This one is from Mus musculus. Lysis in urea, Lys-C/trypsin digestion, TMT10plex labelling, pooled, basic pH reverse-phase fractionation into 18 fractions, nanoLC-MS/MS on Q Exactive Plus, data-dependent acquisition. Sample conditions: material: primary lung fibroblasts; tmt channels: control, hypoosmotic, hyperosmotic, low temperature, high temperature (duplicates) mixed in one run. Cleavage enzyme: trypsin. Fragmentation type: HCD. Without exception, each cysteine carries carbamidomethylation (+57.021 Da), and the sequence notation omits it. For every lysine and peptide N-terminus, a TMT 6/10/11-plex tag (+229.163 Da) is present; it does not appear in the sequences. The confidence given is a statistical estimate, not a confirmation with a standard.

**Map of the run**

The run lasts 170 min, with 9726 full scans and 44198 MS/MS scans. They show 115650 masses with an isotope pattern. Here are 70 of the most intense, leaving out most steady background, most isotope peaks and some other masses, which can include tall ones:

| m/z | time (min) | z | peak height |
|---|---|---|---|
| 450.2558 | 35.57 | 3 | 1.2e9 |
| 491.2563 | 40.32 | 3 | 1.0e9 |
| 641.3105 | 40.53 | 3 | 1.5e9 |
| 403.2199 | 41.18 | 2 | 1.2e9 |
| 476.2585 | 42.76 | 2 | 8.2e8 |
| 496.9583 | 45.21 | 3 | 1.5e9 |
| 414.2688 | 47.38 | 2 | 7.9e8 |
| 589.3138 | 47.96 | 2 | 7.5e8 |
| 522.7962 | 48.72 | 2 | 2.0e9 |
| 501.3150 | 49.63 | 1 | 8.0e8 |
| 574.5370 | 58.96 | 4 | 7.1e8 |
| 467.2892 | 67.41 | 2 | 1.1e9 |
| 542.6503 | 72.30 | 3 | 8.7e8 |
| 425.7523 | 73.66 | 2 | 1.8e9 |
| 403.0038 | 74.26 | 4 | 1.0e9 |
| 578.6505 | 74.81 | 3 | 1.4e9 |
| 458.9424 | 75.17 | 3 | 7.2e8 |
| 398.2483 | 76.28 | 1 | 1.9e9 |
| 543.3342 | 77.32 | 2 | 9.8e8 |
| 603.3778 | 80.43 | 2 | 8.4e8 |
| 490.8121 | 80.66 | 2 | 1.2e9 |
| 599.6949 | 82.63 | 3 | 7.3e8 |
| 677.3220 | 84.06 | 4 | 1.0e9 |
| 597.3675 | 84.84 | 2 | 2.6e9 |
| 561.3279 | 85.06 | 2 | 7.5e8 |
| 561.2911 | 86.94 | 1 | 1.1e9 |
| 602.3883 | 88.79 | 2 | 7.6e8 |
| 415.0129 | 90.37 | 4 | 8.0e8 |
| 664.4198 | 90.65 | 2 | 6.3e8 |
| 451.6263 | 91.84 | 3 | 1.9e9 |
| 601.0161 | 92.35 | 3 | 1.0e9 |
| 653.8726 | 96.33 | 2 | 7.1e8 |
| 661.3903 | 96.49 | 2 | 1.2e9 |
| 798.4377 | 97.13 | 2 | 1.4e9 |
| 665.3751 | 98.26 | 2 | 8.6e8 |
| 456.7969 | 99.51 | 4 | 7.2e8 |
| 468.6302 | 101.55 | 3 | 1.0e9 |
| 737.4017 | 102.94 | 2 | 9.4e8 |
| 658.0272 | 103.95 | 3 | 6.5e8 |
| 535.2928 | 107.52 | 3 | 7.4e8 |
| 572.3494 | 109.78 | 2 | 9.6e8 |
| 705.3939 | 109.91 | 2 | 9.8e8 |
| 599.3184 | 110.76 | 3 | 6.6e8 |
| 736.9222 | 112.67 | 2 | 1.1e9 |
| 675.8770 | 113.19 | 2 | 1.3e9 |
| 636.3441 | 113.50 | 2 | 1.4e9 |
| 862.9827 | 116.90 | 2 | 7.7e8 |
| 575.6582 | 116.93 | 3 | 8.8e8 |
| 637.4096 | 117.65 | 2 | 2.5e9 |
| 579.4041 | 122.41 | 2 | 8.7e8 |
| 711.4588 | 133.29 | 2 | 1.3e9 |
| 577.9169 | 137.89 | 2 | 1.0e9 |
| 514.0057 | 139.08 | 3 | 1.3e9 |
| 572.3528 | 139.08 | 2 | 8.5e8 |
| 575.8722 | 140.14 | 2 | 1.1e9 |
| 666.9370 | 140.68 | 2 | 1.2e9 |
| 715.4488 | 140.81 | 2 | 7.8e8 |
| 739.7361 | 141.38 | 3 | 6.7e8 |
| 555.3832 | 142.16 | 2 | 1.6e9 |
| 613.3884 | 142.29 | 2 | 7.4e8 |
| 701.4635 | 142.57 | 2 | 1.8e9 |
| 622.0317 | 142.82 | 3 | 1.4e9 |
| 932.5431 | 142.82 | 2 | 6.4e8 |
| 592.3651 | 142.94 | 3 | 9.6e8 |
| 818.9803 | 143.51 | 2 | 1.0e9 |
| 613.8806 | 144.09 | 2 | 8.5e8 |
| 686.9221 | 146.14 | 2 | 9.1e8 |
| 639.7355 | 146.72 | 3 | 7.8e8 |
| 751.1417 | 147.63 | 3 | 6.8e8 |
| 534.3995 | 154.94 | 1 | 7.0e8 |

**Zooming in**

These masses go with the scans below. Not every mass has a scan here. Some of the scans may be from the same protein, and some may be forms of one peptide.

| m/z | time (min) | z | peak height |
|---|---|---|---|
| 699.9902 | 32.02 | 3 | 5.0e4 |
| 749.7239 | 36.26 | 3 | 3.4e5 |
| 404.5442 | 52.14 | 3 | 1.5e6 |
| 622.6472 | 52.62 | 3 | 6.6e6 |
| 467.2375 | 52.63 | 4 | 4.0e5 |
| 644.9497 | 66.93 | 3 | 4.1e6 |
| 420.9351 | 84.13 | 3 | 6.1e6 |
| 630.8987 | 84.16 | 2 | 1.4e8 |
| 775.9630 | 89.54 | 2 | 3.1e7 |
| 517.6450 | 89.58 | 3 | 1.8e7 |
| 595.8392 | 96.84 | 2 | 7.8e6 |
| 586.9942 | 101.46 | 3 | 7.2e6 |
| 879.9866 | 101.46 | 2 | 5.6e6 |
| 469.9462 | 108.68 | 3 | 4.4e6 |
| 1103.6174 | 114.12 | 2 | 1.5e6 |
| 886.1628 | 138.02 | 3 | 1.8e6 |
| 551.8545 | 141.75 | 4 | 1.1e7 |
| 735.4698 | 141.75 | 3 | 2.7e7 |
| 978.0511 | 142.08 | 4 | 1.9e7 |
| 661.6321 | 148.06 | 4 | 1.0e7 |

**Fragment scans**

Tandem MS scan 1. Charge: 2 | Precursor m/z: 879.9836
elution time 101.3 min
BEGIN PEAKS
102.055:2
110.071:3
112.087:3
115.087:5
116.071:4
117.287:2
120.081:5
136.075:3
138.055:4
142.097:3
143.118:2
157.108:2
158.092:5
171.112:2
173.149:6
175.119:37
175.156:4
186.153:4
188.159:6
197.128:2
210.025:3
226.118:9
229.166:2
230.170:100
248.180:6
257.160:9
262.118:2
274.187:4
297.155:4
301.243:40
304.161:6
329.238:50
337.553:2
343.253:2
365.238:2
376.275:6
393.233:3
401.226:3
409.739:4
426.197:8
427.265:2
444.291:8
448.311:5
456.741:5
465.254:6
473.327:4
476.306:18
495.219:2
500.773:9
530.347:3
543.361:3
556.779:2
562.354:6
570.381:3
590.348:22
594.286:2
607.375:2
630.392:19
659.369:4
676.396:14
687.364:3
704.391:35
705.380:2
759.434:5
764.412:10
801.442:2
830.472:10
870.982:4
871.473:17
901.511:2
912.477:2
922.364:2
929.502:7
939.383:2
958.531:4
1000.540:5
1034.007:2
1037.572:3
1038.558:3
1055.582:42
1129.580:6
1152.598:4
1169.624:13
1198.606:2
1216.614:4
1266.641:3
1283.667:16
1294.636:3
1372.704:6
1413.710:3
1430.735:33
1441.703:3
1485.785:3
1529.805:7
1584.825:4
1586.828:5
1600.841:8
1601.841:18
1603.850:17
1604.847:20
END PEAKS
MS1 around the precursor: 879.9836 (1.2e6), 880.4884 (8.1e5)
Identified fragments:
- 175.119: y1
- 274.187: y2
- 444.291: y4
- 543.361: y5
- 630.392: y6
- 759.434: y7
- 830.472: y8
- 958.531: y9
- 1055.582: y10
- 1169.624: y11
- 1283.667: y12
- 1430.735: y13
- 329.238: b1
- 476.306: b2
- 590.348: b3
- 704.391: b4
- 801.442: b5
- 929.502: b6
- 1000.540: b7
- 1129.580: b8
- 1216.614: b9
- 1372.704: b11
- 1485.785: b12
- 157.108: y1-H2O
- 158.092: y1-NH3
- 257.160: y2-NH3
- 427.265: y4-NH3
- 1037.572: y10-H2O
- 1038.558: y10-NH3
- 1152.598: y11-NH3
- 1266.641: y12-NH3
- 1413.710: y13-NH3
- 687.364: b4-NH3
- 912.477: b6-NH3
- 1198.606: b9-H2O
- 301.243: a1
- 448.311: a2
- 562.354: a3
- 676.396: a4
- 901.511: a6
- 870.982: parent-H2O(2+)
- 871.473: parent-NH3(2+)
- 143.118: int(GI-CO)
- 171.112: int(GI)
- 226.118: int(PQ)
- 262.118: int(FN)
- 297.155: int(PQA)
- 426.197: int(PQAE)
- 102.055: imm. E
- 112.087: imm. R-NH3
- 120.081: imm. F
- 230.170: whole tag
Possible peptides:
1. VFNNPQAESVGIVR - confident, 99%

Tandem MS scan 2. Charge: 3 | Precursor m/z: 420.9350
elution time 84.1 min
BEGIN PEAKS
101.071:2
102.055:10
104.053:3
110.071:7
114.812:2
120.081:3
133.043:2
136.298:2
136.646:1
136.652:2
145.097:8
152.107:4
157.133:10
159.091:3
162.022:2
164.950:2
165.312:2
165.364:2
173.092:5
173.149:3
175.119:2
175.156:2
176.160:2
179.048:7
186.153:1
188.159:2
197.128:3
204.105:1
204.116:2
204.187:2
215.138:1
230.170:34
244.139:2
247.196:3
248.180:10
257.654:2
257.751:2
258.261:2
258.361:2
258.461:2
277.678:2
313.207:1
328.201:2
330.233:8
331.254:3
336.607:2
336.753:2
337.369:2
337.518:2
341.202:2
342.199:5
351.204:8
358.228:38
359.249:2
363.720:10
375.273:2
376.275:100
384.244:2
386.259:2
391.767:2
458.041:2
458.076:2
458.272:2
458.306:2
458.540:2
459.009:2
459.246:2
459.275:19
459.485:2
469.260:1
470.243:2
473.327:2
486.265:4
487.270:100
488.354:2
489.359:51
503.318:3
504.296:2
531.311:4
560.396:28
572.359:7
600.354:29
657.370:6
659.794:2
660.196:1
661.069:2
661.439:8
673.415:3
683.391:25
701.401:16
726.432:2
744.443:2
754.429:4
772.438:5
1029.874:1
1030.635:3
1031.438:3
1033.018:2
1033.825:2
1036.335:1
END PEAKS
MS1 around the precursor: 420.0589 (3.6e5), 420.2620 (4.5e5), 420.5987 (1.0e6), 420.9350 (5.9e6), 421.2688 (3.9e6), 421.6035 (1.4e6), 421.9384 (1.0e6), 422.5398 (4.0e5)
Identified fragments:
- 376.275: y1
- 489.359: y2
- 560.396: y3
- 661.439: y4
- 358.228: b1
- 487.270: b2
- 600.354: b3
- 701.401: b4
- 772.438: b5
- 359.249: y1-NH3
- 469.260: b2-H2O
- 470.243: b2-NH3
- 683.391: b4-H2O
- 754.429: b5-H2O
- 330.233: a1
- 459.275: a2
- 572.359: a3
- 744.443: a5
- 145.097: int(TA-CO)
- 173.092: int(TA)
- 197.128: int(LT-H2O)
- 215.138: int(LT)
- 101.071: imm. Q
- 102.055: imm. E
- 230.170: whole tag
Possible peptides:
1. QELTALK - confident, 99%

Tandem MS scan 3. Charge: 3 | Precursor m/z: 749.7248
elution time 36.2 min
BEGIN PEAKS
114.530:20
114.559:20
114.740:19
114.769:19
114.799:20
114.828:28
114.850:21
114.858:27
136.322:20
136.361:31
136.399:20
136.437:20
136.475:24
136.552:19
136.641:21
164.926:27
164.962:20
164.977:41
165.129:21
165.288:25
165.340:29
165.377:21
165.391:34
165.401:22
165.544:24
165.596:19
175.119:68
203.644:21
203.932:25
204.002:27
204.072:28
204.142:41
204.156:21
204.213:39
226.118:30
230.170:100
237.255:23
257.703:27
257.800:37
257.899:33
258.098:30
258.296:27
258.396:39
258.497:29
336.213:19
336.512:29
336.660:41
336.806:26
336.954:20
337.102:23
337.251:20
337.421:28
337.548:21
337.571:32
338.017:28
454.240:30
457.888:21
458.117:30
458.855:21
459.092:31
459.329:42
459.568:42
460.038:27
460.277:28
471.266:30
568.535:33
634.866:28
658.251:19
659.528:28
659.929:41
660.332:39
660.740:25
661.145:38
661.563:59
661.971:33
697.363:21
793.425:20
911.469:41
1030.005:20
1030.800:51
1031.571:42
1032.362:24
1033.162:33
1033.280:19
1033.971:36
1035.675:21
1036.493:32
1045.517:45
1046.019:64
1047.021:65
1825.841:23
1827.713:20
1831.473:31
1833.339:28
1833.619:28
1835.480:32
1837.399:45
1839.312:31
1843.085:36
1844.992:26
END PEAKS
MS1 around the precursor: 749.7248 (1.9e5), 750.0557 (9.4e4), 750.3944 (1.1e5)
Identified fragments:
- 175.119: y1
- 471.266: y4
- 911.469: y9
- 634.866: y10(2+)
- 793.425: y13(2+)
- 697.363: b9(2+)
- 454.240: y4-NH3
- 660.332: b8-NH3(2+)
- 230.170: whole tag
Possible peptides:
1. SSEESTEKGPTGQPQAR - probable, 90%

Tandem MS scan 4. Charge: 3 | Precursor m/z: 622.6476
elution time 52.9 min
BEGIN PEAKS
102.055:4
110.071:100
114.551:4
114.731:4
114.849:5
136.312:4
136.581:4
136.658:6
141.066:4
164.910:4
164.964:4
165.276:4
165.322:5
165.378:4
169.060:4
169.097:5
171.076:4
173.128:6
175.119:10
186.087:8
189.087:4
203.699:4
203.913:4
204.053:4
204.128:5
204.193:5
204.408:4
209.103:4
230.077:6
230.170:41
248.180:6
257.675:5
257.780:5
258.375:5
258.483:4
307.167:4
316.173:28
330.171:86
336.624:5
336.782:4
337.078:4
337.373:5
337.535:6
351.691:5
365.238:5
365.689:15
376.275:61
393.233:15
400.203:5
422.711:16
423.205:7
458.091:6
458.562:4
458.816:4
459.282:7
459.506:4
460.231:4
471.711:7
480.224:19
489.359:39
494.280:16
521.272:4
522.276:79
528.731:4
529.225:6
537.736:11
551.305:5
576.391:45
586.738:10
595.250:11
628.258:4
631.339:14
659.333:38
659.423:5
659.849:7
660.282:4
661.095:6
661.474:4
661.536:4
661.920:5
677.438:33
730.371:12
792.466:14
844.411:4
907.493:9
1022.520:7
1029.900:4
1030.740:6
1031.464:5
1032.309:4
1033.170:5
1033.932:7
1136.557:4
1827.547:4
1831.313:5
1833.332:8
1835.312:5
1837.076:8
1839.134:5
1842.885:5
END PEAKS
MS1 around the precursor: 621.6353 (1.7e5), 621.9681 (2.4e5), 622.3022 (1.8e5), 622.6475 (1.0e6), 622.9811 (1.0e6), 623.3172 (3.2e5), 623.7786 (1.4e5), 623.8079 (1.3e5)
Identified fragments:
- 376.275: y1
- 489.359: y2
- 576.391: y3
- 677.438: y4
- 792.466: y5
- 907.493: y6
- 1022.520: y7
- 1136.557: y8
- 393.233: b1
- 522.276: b2
- 659.333: b3
- 330.171: b3(2+)
- 730.371: b4
- 365.689: b4(2+)
- 844.411: b5
- 422.711: b5(2+)
- 480.224: b6(2+)
- 537.736: b7(2+)
- 595.250: b8(2+)
- 659.423: y4-H2O
- 471.711: b6-NH3(2+)
- 528.731: b7-H2O(2+)
- 529.225: b7-NH3(2+)
- 586.738: b8-NH3(2+)
- 365.238: a1
- 494.280: a2
- 631.339: a3
- 171.076: int(TS-H2O)
- 186.087: int(AN)
- 189.087: int(TS)
- 209.103: int(HA)
- 230.077: int(ND)
- 102.055: imm. E
- 110.071: imm. H
- 230.170: whole tag
Possible peptides:
1. YEHANDDDTSLK - confident, 99%

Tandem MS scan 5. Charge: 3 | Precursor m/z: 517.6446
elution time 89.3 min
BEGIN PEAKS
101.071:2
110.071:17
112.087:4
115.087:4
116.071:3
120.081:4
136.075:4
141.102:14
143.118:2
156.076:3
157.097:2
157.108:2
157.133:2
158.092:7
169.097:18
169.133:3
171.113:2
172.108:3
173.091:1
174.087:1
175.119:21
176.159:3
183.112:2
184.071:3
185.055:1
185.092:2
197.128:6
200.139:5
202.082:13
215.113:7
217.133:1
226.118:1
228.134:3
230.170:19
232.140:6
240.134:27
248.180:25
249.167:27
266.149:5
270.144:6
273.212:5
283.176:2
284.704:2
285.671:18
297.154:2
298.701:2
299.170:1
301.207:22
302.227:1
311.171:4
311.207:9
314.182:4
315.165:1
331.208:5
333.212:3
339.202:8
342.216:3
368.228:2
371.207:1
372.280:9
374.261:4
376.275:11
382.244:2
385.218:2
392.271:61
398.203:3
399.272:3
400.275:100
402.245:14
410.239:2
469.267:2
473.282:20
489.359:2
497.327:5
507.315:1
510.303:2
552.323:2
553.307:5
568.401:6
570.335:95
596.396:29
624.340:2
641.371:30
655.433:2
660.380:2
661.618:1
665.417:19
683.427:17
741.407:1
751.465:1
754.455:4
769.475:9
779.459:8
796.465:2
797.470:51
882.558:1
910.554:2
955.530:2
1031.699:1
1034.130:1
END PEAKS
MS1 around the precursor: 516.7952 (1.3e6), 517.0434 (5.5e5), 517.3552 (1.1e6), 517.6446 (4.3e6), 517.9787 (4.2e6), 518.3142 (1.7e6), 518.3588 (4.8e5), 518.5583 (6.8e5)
Identified fragments:
- 175.119: y1
- 232.140: y2
- 331.208: y3
- 402.245: y4
- 473.282: y5
- 570.335: y6
- 285.671: y6(2+)
- 641.371: y7
- 754.455: y8
- 955.530: y10
- 301.207: b1
- 400.275: b2
- 497.327: b3
- 596.396: b4
- 683.427: b5
- 797.470: b6
- 910.554: b7
- 157.108: y1-H2O
- 158.092: y1-NH3
- 215.113: y2-NH3
- 314.182: y3-NH3
- 385.218: y4-NH3
- 553.307: y6-NH3
- 624.340: y7-NH3
- 469.267: y10-H2O(2+)
- 665.417: b5-H2O
- 779.459: b6-H2O
- 273.212: a1
- 372.280: a2
- 568.401: a4
- 655.433: a5
- 769.475: a6
- 882.558: a7
- 141.102: int(AP-CO)
- 143.118: int(AV-CO)
- 157.097: int(VG)
- 169.097: int(AP)
- 169.133: int(VP-CO)
- 171.113: int(AV)
- 174.087: int(SN-CO)
- 184.071: int(SN-H2O)
- 197.128: int(VP)
- 200.139: int(NI-CO)
- 202.082: int(SN)
- 228.134: int(NI)
- 240.134: int(APA)
- 297.154: int(SNI-H2O)
- 299.170: int(NIA)
- 311.171: int(APAA)
- 315.165: int(SNI)
- 339.202: int(PAAV)
- 398.203: int(PVSN)
- 112.087: imm. R-NH3
- 230.170: whole tag
Possible peptides:
1. AVPVSNIAPAAVGR - confident, 99%

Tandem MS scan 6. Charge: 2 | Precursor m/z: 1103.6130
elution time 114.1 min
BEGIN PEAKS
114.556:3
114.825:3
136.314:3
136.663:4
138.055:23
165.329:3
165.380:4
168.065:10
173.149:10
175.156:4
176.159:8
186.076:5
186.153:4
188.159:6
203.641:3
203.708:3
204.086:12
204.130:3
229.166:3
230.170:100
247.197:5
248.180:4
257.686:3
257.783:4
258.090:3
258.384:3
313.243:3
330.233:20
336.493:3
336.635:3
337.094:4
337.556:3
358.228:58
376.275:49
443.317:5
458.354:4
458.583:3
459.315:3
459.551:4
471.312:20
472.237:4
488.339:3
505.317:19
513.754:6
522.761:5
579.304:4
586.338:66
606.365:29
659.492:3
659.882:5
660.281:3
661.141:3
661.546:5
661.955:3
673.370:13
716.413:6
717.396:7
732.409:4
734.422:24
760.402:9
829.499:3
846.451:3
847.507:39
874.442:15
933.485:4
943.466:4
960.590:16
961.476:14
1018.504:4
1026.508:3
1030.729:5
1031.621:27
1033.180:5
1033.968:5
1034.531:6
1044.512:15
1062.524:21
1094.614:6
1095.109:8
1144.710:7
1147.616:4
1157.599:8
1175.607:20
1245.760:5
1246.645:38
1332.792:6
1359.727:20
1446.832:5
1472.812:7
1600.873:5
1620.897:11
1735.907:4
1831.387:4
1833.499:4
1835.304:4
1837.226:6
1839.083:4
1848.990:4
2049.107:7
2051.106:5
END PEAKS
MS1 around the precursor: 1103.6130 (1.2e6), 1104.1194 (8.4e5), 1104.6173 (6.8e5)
Identified fragments:
- 376.275: y1
- 505.317: y2
- 606.365: y3
- 734.422: y4
- 847.507: y5
- 960.590: y6
- 1031.621: y7
- 1144.710: y8
- 1245.760: y9
- 1332.792: y10
- 1446.832: y11
- 1620.897: y13
- 358.228: b1
- 471.312: b2
- 586.338: b3
- 673.370: b4
- 760.402: b5
- 874.442: b6
- 961.476: b7
- 1062.524: b8
- 1175.607: b9
- 1246.645: b10
- 1359.727: b11
- 1472.812: b12
- 1600.873: b13
- 716.413: y4-H2O
- 717.396: y4-NH3
- 829.499: y5-H2O
- 943.466: b7-H2O
- 1044.512: b8-H2O
- 1157.599: b9-H2O
- 330.233: a1
- 443.317: a2
- 732.409: a5
- 846.451: a6
- 933.485: a7
- 1034.531: a8
- 1147.616: a9
- 1094.614: parent-H2O(2+)
- 1095.109: parent-NH3(2+)
- 472.237: int(LQTE)
- 230.170: whole tag
Possible peptides:
1. QLDSSNSTIAILQTEK - probable, 90%

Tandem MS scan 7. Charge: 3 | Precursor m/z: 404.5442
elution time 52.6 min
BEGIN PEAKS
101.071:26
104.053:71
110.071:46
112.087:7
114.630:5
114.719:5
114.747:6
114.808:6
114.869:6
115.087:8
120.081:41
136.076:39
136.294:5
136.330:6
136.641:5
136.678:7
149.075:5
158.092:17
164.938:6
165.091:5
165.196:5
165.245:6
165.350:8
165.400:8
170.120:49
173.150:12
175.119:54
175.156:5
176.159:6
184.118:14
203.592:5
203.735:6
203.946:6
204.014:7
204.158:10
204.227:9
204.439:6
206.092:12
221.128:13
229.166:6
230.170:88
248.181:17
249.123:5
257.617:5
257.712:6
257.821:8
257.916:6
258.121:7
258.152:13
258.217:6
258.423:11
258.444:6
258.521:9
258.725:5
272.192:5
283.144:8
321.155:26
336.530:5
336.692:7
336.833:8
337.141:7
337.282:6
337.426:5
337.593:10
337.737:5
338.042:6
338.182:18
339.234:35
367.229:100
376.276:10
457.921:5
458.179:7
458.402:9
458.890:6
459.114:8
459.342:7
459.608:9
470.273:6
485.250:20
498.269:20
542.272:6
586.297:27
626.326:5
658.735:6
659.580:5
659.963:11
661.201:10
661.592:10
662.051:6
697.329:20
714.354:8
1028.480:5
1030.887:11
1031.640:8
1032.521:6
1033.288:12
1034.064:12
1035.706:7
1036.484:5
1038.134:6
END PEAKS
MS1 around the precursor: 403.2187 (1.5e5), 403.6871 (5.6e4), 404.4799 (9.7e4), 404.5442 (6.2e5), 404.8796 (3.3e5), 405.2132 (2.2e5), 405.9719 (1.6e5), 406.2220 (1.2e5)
Identified fragments:
- 175.119: y1
- 338.182: y2
- 485.250: y3
- 586.297: y4
- 714.354: y5
- 367.229: b1
- 184.118: b1(2+)
- 498.269: b2
- 626.326: b3
- 158.092: y1-NH3
- 321.155: y2-NH3
- 697.329: y5-NH3
- 339.234: a1
- 470.273: a2
- 221.128: int(TF-CO)
- 249.123: int(TF)
- 101.071: imm. Q
- 104.053: imm. M
- 110.071: imm. H
- 112.087: imm. R-NH3
- 120.081: imm. F
- 136.076: imm. Y
- 230.170: whole tag
Possible peptides:
1. HMQTFYR - confident, 99%

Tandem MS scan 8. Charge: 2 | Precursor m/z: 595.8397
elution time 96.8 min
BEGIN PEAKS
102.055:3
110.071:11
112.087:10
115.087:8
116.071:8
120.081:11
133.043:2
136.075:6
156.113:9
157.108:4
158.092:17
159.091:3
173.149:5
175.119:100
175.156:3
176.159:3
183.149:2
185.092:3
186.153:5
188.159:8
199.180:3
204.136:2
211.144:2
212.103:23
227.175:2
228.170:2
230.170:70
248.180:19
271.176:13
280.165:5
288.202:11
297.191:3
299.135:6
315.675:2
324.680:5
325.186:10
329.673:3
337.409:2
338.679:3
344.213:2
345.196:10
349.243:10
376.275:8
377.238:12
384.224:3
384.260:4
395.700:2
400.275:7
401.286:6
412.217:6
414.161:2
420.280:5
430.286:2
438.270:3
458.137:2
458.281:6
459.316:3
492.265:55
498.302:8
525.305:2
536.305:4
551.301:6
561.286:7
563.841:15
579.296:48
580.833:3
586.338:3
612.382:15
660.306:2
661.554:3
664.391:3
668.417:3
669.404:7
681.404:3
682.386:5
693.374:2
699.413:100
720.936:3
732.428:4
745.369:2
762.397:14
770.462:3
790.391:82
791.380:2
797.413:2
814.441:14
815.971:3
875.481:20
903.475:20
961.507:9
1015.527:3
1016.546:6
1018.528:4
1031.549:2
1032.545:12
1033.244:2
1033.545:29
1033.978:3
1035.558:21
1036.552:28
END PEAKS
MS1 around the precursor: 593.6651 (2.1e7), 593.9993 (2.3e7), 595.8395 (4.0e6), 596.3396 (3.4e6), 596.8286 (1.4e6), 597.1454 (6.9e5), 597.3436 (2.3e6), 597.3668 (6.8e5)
Identified fragments:
- 175.119: y1
- 288.202: y2
- 401.286: y3
- 612.382: y5
- 699.413: y6
- 814.441: y7
- 377.238: b1
- 492.265: b2
- 579.296: b3
- 790.391: b5
- 903.475: b6
- 157.108: y1-H2O
- 158.092: y1-NH3
- 271.176: y2-NH3
- 384.260: y3-NH3
- 498.302: y4-NH3
- 681.404: y6-H2O
- 682.386: y6-NH3
- 797.413: y7-NH3
- 561.286: b3-H2O
- 349.243: a1
- 551.301: a3
- 762.397: a5
- 875.481: a6
- 185.092: int(SP)
- 199.180: int(IL-CO)
- 212.103: int(PN)
- 227.175: int(IL)
- 299.135: int(SPN)
- 325.186: int(PNI)
- 412.217: int(SPNI)
- 414.161: int(DSPN)
- 438.270: int(PNIL)
- 112.087: imm. R-NH3
- 120.081: imm. F
- 230.170: whole tag
Possible peptides:
1. FDSPNILR - confident, 99%

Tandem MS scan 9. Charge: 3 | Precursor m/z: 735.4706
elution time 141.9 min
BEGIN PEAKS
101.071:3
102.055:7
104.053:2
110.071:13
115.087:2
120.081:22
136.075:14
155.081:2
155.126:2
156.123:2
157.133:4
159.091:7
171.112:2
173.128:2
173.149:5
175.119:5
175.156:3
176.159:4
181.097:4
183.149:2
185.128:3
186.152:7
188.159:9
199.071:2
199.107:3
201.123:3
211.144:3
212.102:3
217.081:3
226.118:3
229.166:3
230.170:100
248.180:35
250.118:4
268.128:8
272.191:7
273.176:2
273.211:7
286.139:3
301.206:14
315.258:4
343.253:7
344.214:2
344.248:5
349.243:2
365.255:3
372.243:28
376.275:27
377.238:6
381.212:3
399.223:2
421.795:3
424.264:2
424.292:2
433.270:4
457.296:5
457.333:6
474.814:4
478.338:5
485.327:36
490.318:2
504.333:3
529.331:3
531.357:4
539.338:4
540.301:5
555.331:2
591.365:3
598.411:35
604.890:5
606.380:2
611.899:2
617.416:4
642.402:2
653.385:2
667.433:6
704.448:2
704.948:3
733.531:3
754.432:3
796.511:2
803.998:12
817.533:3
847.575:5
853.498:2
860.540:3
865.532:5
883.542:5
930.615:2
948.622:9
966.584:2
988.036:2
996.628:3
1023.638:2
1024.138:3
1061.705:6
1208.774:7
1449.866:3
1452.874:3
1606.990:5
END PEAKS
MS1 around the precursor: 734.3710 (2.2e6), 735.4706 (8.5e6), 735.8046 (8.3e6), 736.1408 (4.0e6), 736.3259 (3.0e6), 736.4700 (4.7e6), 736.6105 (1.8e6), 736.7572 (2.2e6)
Identified fragments:
- 376.275: y1
- 733.531: y2
- 847.575: y3
- 424.292: y3(2+)
- 948.622: y4
- 474.814: y4(2+)
- 1061.705: y5
- 531.357: y5(2+)
- 1208.774: y6
- 604.890: y6(2+)
- 704.948: y8(2+)
- 1606.990: y10
- 803.998: y10(2+)
- 860.540: y11(2+)
- 301.206: b1
- 372.243: b2
- 485.327: b3
- 598.411: b4
- 796.511: b6
- 883.542: b7
- 996.628: b8
- 930.615: y4-H2O
- 865.532: b7-H2O
- 273.211: a1
- 344.248: a2
- 457.333: a3
- 268.128: int(PTS-H2O)
- 286.139: int(PTS)
- 399.223: int(LPTS)
- 120.081: imm. F
- 230.170: whole tag
Possible peptides:
1. AAILPTSIFLTNKK - confident, 99%

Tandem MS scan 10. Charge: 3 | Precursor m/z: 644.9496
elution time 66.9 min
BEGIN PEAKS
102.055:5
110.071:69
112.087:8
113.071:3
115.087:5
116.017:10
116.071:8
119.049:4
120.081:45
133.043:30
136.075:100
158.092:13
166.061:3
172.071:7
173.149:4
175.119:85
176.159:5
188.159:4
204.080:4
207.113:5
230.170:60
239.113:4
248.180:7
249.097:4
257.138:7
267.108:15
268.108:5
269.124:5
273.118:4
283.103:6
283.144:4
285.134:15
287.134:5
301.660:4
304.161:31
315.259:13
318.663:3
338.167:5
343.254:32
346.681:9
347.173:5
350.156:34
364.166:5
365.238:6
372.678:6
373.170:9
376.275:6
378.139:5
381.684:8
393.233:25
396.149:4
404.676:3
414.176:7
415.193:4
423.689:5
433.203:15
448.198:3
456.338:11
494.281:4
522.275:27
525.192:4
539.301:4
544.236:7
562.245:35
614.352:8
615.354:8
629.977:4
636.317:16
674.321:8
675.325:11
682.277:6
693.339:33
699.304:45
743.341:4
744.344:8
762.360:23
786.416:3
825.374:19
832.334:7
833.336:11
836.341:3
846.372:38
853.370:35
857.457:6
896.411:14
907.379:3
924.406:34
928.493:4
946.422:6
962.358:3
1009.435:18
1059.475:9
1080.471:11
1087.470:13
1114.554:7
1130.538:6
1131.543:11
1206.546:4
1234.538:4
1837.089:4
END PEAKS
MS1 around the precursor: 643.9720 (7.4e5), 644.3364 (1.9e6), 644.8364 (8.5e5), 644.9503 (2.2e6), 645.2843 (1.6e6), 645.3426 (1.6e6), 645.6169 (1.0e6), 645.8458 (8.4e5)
Identified fragments:
- 175.119: y1
- 304.161: y2
- 433.203: y3
- 562.245: y4
- 699.304: y5
- 350.156: y5(2+)
- 846.372: y6
- 423.689: y6(2+)
- 1009.435: y7
- 1080.471: y8
- 393.233: b1
- 522.275: b2
- 636.317: b3
- 693.339: b4
- 853.370: b5
- 924.406: b6
- 1087.470: b7
- 1234.538: b8
- 158.092: y1-NH3
- 287.134: y2-NH3
- 415.193: y3-H2O
- 544.236: y4-H2O
- 682.277: y5-NH3
- 675.325: b4-H2O
- 836.341: b5-NH3
- 907.379: b6-NH3
- 365.238: a1
- 494.281: a2
- 825.374: a5
- 896.411: a6
- 1059.475: a7
- 1206.546: a8
- 172.071: int(NG)
- 239.113: int(HE-CO)
- 249.097: int(HE-H2O)
- 257.138: int(FH-CO)
- 267.108: int(HE)
- 285.134: int(FH)
- 378.139: int(HEE-H2O)
- 396.149: int(HEE)
- 414.176: int(FHE)
- 448.198: int(YFH)
- 525.192: int(HEEE)
- 102.055: imm. E
- 110.071: imm. H
- 112.087: imm. R-NH3
- 120.081: imm. F
- 133.043: imm. C(cam)
- 136.075: imm. Y
- 230.170: whole tag
Possible peptides:
1. YENGCAYFHEEER - confident, 99%

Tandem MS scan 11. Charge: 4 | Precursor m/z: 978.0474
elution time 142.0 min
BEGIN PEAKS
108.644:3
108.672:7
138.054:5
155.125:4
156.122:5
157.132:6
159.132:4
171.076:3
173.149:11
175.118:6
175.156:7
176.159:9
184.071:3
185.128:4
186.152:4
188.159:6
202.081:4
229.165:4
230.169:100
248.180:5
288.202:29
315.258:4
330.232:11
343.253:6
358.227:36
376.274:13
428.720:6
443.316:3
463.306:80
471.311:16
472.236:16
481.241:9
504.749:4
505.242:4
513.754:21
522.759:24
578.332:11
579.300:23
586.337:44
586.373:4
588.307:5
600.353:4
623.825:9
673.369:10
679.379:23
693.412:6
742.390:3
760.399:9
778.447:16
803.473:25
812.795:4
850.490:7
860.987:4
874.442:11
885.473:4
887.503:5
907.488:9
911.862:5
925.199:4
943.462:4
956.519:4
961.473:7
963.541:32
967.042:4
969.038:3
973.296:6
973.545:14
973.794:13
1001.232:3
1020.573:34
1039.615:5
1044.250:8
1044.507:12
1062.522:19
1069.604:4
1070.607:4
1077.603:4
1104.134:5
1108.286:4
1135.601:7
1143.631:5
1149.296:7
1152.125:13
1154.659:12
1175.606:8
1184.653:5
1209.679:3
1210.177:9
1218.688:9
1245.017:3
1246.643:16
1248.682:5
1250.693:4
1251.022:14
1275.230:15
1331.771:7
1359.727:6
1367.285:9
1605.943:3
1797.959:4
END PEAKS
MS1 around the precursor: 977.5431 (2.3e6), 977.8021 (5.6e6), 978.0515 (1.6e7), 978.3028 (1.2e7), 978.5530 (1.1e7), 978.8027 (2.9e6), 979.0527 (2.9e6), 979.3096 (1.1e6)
Identified fragments:
- 376.274: y1
- 463.306: y2
- 578.332: y3
- 679.379: y4
- 778.447: y5
- 907.488: y6
- 1020.573: y7
- 1135.601: y8
- 1248.682: y9
- 1605.943: y10
- 803.473: y10(2+)
- 860.987: y11(2+)
- 1039.615: y12(2+)
- 693.412: y12(3+)
- 1104.134: y13(2+)
- 1154.659: y14(2+)
- 1218.688: y15(2+)
- 812.795: y15(3+)
- 1275.230: y16(2+)
- 850.490: y16(3+)
- 1331.771: y17(2+)
- 1367.285: y18(2+)
- 911.862: y18(3+)
- 1108.286: y24(3+)
- 358.227: b1
- 471.311: b2
- 586.337: b3
- 673.369: b4
- 760.399: b5
- 874.442: b6
- 961.473: b7
- 1062.522: b8
- 1175.606: b9
- 1246.643: b10
- 1359.727: b11
- 1152.125: b17(2+)
- 887.503: b18(3+)
- 925.199: b19(3+)
- 963.541: b20(3+)
- 1001.232: b21(3+)
- 1044.250: b22(3+)
- 1149.296: b25(3+)
- 1209.679: y15-H2O(2+)
- 1210.177: y15-NH3(2+)
- 742.390: b5-H2O
- 943.462: b7-H2O
- 1044.507: b8-H2O
- 330.232: a1
- 443.316: a2
- 973.296: parent-H2O(4+)
- 973.545: parent-NH3(4+)
- 157.132: int(IA-CO)
- 184.071: int(SN-H2O)
- 185.128: int(IA)
- 202.081: int(SN)
- 472.236: int(LQTE)
- 586.373: int(DKL)
- 230.169: whole tag
- 973.794: parent-NH3(4+) 13C
Possible peptides:
1. QLDSSNSTIAILQTEKDKLDLEVTDSK as its M+1 isotope - confident, 99%

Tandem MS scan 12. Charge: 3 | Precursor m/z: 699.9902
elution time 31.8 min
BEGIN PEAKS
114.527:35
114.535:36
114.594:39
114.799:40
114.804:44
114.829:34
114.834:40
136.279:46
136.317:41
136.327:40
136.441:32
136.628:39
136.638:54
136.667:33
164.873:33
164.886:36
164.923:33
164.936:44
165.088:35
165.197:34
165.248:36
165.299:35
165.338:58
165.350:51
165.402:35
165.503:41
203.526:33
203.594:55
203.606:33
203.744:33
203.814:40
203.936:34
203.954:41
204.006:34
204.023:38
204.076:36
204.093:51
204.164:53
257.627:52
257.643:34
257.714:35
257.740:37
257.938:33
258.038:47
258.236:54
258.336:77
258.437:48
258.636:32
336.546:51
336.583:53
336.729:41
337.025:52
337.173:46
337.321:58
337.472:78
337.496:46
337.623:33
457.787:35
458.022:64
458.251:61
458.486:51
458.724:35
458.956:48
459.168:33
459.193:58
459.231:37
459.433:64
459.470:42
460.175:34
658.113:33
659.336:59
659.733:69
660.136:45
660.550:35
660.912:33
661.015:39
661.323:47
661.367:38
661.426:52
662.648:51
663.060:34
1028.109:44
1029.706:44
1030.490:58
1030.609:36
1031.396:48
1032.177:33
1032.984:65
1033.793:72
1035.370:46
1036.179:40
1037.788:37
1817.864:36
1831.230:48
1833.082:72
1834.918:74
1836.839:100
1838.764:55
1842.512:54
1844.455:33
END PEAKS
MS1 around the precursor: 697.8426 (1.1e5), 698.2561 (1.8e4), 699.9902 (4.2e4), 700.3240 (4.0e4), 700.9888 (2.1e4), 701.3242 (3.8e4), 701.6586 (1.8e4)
Identified fragments: none
Possible peptides:
1. SSQASGM[+15.9949]SEQASATCPPR as its M+1 isotope - possible, 55%

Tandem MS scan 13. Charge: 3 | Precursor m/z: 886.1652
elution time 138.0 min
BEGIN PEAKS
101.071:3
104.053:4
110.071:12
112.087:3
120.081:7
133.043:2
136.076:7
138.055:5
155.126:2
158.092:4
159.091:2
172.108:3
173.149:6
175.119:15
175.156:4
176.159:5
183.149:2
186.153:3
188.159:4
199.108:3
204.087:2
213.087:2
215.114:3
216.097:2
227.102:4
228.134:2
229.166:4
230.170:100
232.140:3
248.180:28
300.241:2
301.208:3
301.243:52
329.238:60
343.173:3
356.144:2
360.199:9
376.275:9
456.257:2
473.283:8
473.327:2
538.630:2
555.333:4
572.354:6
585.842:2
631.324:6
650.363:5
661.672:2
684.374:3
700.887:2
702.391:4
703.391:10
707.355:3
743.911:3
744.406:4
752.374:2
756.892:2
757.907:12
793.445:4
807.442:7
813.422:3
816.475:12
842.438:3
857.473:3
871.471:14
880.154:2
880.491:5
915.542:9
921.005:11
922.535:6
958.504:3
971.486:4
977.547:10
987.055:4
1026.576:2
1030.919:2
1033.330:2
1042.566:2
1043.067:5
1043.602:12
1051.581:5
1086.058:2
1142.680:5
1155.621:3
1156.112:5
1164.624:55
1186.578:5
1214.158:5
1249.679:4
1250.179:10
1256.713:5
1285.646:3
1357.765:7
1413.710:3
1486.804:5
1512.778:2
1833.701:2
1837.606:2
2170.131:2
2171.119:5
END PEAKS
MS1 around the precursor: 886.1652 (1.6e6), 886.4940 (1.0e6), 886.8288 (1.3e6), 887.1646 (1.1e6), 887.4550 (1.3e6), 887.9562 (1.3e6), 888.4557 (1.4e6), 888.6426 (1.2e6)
Identified fragments:
- 175.119: y1
- 232.140: y2
- 360.199: y4
- 473.283: y5
- 572.354: y6
- 703.391: y7
- 816.475: y8
- 915.542: y9
- 1043.602: y10
- 1142.680: y11
- 1256.713: y12
- 1357.765: y13
- 1486.804: y14
- 743.911: y14(2+)
- 922.535: y15(2+)
- 987.055: y16(2+)
- 1051.581: y17(2+)
- 1164.624: y19(2+)
- 329.238: b1
- 555.333: b3
- 684.374: b4
- 813.422: b5
- 585.842: b6(2+)
- 650.363: b7(2+)
- 700.887: b8(2+)
- 757.907: b9(2+)
- 807.442: b10(2+)
- 871.471: b11(2+)
- 921.005: b12(2+)
- 977.547: b13(2+)
- 1043.067: b14(2+)
- 158.092: y1-NH3
- 215.114: y2-NH3
- 343.173: y4-NH3
- 456.257: y5-NH3
- 1026.576: y10-NH3
- 1042.566: y17-H2O(2+)
- 1155.621: y19-H2O(2+)
- 1156.112: y19-NH3(2+)
- 301.243: a1
- 880.154: parent-H2O(3+)
- 880.491: parent-NH3(3+)
- 199.108: int(PE-CO)
- 216.097: int(TN)
- 227.102: int(PE)
- 228.134: int(VQ)
- 356.144: int(PEE)
- 971.486: int(PEEEKE)
- 101.071: imm. Q
- 104.053: imm. M
- 112.087: imm. R-NH3
- 230.170: whole tag
- 744.406: y14(2+) 13C
Possible peptides:
1. VPEEEKETNVQVLMVLGAGR - confident, 99%

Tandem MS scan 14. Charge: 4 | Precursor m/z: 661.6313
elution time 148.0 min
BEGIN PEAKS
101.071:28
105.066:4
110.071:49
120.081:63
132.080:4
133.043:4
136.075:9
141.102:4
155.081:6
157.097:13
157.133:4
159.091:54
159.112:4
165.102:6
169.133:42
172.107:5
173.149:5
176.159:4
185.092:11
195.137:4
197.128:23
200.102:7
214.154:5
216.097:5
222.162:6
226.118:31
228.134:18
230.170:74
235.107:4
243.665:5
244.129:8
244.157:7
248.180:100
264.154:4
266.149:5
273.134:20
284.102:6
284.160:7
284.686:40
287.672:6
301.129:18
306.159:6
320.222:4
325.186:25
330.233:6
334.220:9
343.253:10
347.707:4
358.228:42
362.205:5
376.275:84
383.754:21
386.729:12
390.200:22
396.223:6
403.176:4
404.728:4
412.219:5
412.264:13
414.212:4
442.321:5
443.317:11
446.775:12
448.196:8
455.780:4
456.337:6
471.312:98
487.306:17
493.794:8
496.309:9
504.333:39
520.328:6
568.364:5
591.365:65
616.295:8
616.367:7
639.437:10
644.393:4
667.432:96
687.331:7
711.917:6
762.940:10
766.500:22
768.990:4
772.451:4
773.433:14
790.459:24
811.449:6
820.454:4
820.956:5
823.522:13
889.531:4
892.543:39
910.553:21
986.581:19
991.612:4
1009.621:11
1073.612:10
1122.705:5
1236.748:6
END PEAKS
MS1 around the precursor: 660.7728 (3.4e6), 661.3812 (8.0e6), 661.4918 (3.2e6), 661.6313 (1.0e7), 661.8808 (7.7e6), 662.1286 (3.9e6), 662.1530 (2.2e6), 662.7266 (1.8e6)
Identified fragments:
- 376.275: y1
- 504.333: y2
- 591.365: y3
- 790.459: y5
- 889.531: y6
- 986.581: y7
- 493.794: y7(2+)
- 1073.612: y8
- 358.228: b1
- 471.312: b2
- 568.364: b3
- 667.432: b4
- 766.500: b5
- 823.522: b6
- 910.553: b7
- 1009.621: b8
- 1122.705: b9
- 1236.748: b10
- 487.306: y2-NH3
- 244.157: y2-NH3(2+)
- 287.672: y3-NH3(2+)
- 644.393: y4-H2O
- 772.451: y5-H2O
- 773.433: y5-NH3
- 386.729: y5-H2O(2+)
- 892.543: b7-H2O
- 991.612: b8-H2O
- 330.233: a1
- 443.317: a2
- 639.437: a4
- 157.097: int(VG)
- 169.133: int(PV-CO)
- 172.107: int(QA-CO)
- 185.092: int(SP)
- 197.128: int(PV)
- 200.102: int(QA)
- 216.097: int(SQ)
- 226.118: int(VGS-H2O)
- 228.134: int(LN)
- 235.107: int(FS)
- 244.129: int(VGS)
- 266.149: int(SPV-H2O)
- 273.134: int(NW-CO)
- 284.160: int(SPV)
- 301.129: int(NW)
- 325.186: int(PVQ)
- 396.223: int(PVQA)
- 412.219: int(SPVQ)
- 414.212: int(LNW)
- 448.196: int(NWF)
- 101.071: imm. Q
- 120.081: imm. F
- 159.091: imm. W
- 230.170: whole tag
Possible peptides:
1. QIPVVGSVLNWFSPVQASQK as its M+1 isotope - confident, 99%

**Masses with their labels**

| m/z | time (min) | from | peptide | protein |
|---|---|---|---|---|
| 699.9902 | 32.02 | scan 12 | SSQASGM[+15.9949]SEQASATCPPR as its M+1 isotope (uncertain) | Uso1, if the peptide is right |
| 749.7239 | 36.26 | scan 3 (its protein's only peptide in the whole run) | SSEESTEKGPTGQPQAR | Ciz1 (rests on one peptide) |
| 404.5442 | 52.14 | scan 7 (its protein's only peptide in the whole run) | HMQTFYR | Dbr1 (rests on one peptide) |
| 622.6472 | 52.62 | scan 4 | YEHANDDDTSLK | Pdxdc1 |
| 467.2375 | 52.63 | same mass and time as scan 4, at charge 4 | YEHANDDDTSLK | Pdxdc1 |
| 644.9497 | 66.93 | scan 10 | YENGCAYFHEEER | Pdxdc1 |
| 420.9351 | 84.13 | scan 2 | QELTALK | Uso1 |
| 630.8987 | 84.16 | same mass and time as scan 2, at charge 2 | QELTALK | Uso1 |
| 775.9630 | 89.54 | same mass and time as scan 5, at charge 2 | AVPVSNIAPAAVGR | Pdxdc1 |
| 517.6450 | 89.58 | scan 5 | AVPVSNIAPAAVGR | Pdxdc1 |
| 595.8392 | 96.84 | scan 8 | FDSPNILR | Mlkl |
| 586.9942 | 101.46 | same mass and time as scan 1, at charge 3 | VFNNPQAESVGIVR | Mlkl |
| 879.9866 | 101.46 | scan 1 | VFNNPQAESVGIVR | Mlkl |
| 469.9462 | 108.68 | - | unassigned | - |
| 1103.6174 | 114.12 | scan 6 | QLDSSNSTIAILQTEK | Uso1 |
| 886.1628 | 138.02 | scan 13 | VPEEEKETNVQVLMVLGAGR | Prmt5 |
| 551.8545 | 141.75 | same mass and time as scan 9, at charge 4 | AAILPTSIFLTNKK | Prmt5 |
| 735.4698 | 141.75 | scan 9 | AAILPTSIFLTNKK | Prmt5 |
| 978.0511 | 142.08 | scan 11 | QLDSSNSTIAILQTEKDKLDLEVTDSK as its M+1 isotope | Uso1 |
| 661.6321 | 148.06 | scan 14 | QIPVVGSVLNWFSPVQASQK as its M+1 isotope | Pdxdc1 |

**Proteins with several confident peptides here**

- Scans 1 and 8: 2 peptides of Mixed lineage kinase domain-like protein (Mlkl, Q9D2Y4). These scans cover residues 220-233 and 246-253 of its 472 residues.
- Scans 2, 6 and 11: 3 peptides of General vesicular transport factor p115 (Uso1, Q9Z1Z0). These scans cover residues 792-798 and 877-903 of its 959 residues. Scan 12 may belong here too.
- Scans 4, 5, 10 and 14: 4 peptides of Pyridoxal-dependent decarboxylase domain-containing protein 1 (Pdxdc1, Q99K01). These scans cover residues 131-143, 407-420, 525-536 and 640-659 of its 787 residues.
- Scans 9 and 13: 2 peptides of Protein arginine N-methyltransferase 5 (Prmt5, Q8CIG8). These scans cover residues 228-241 and 349-368 of its 637 residues.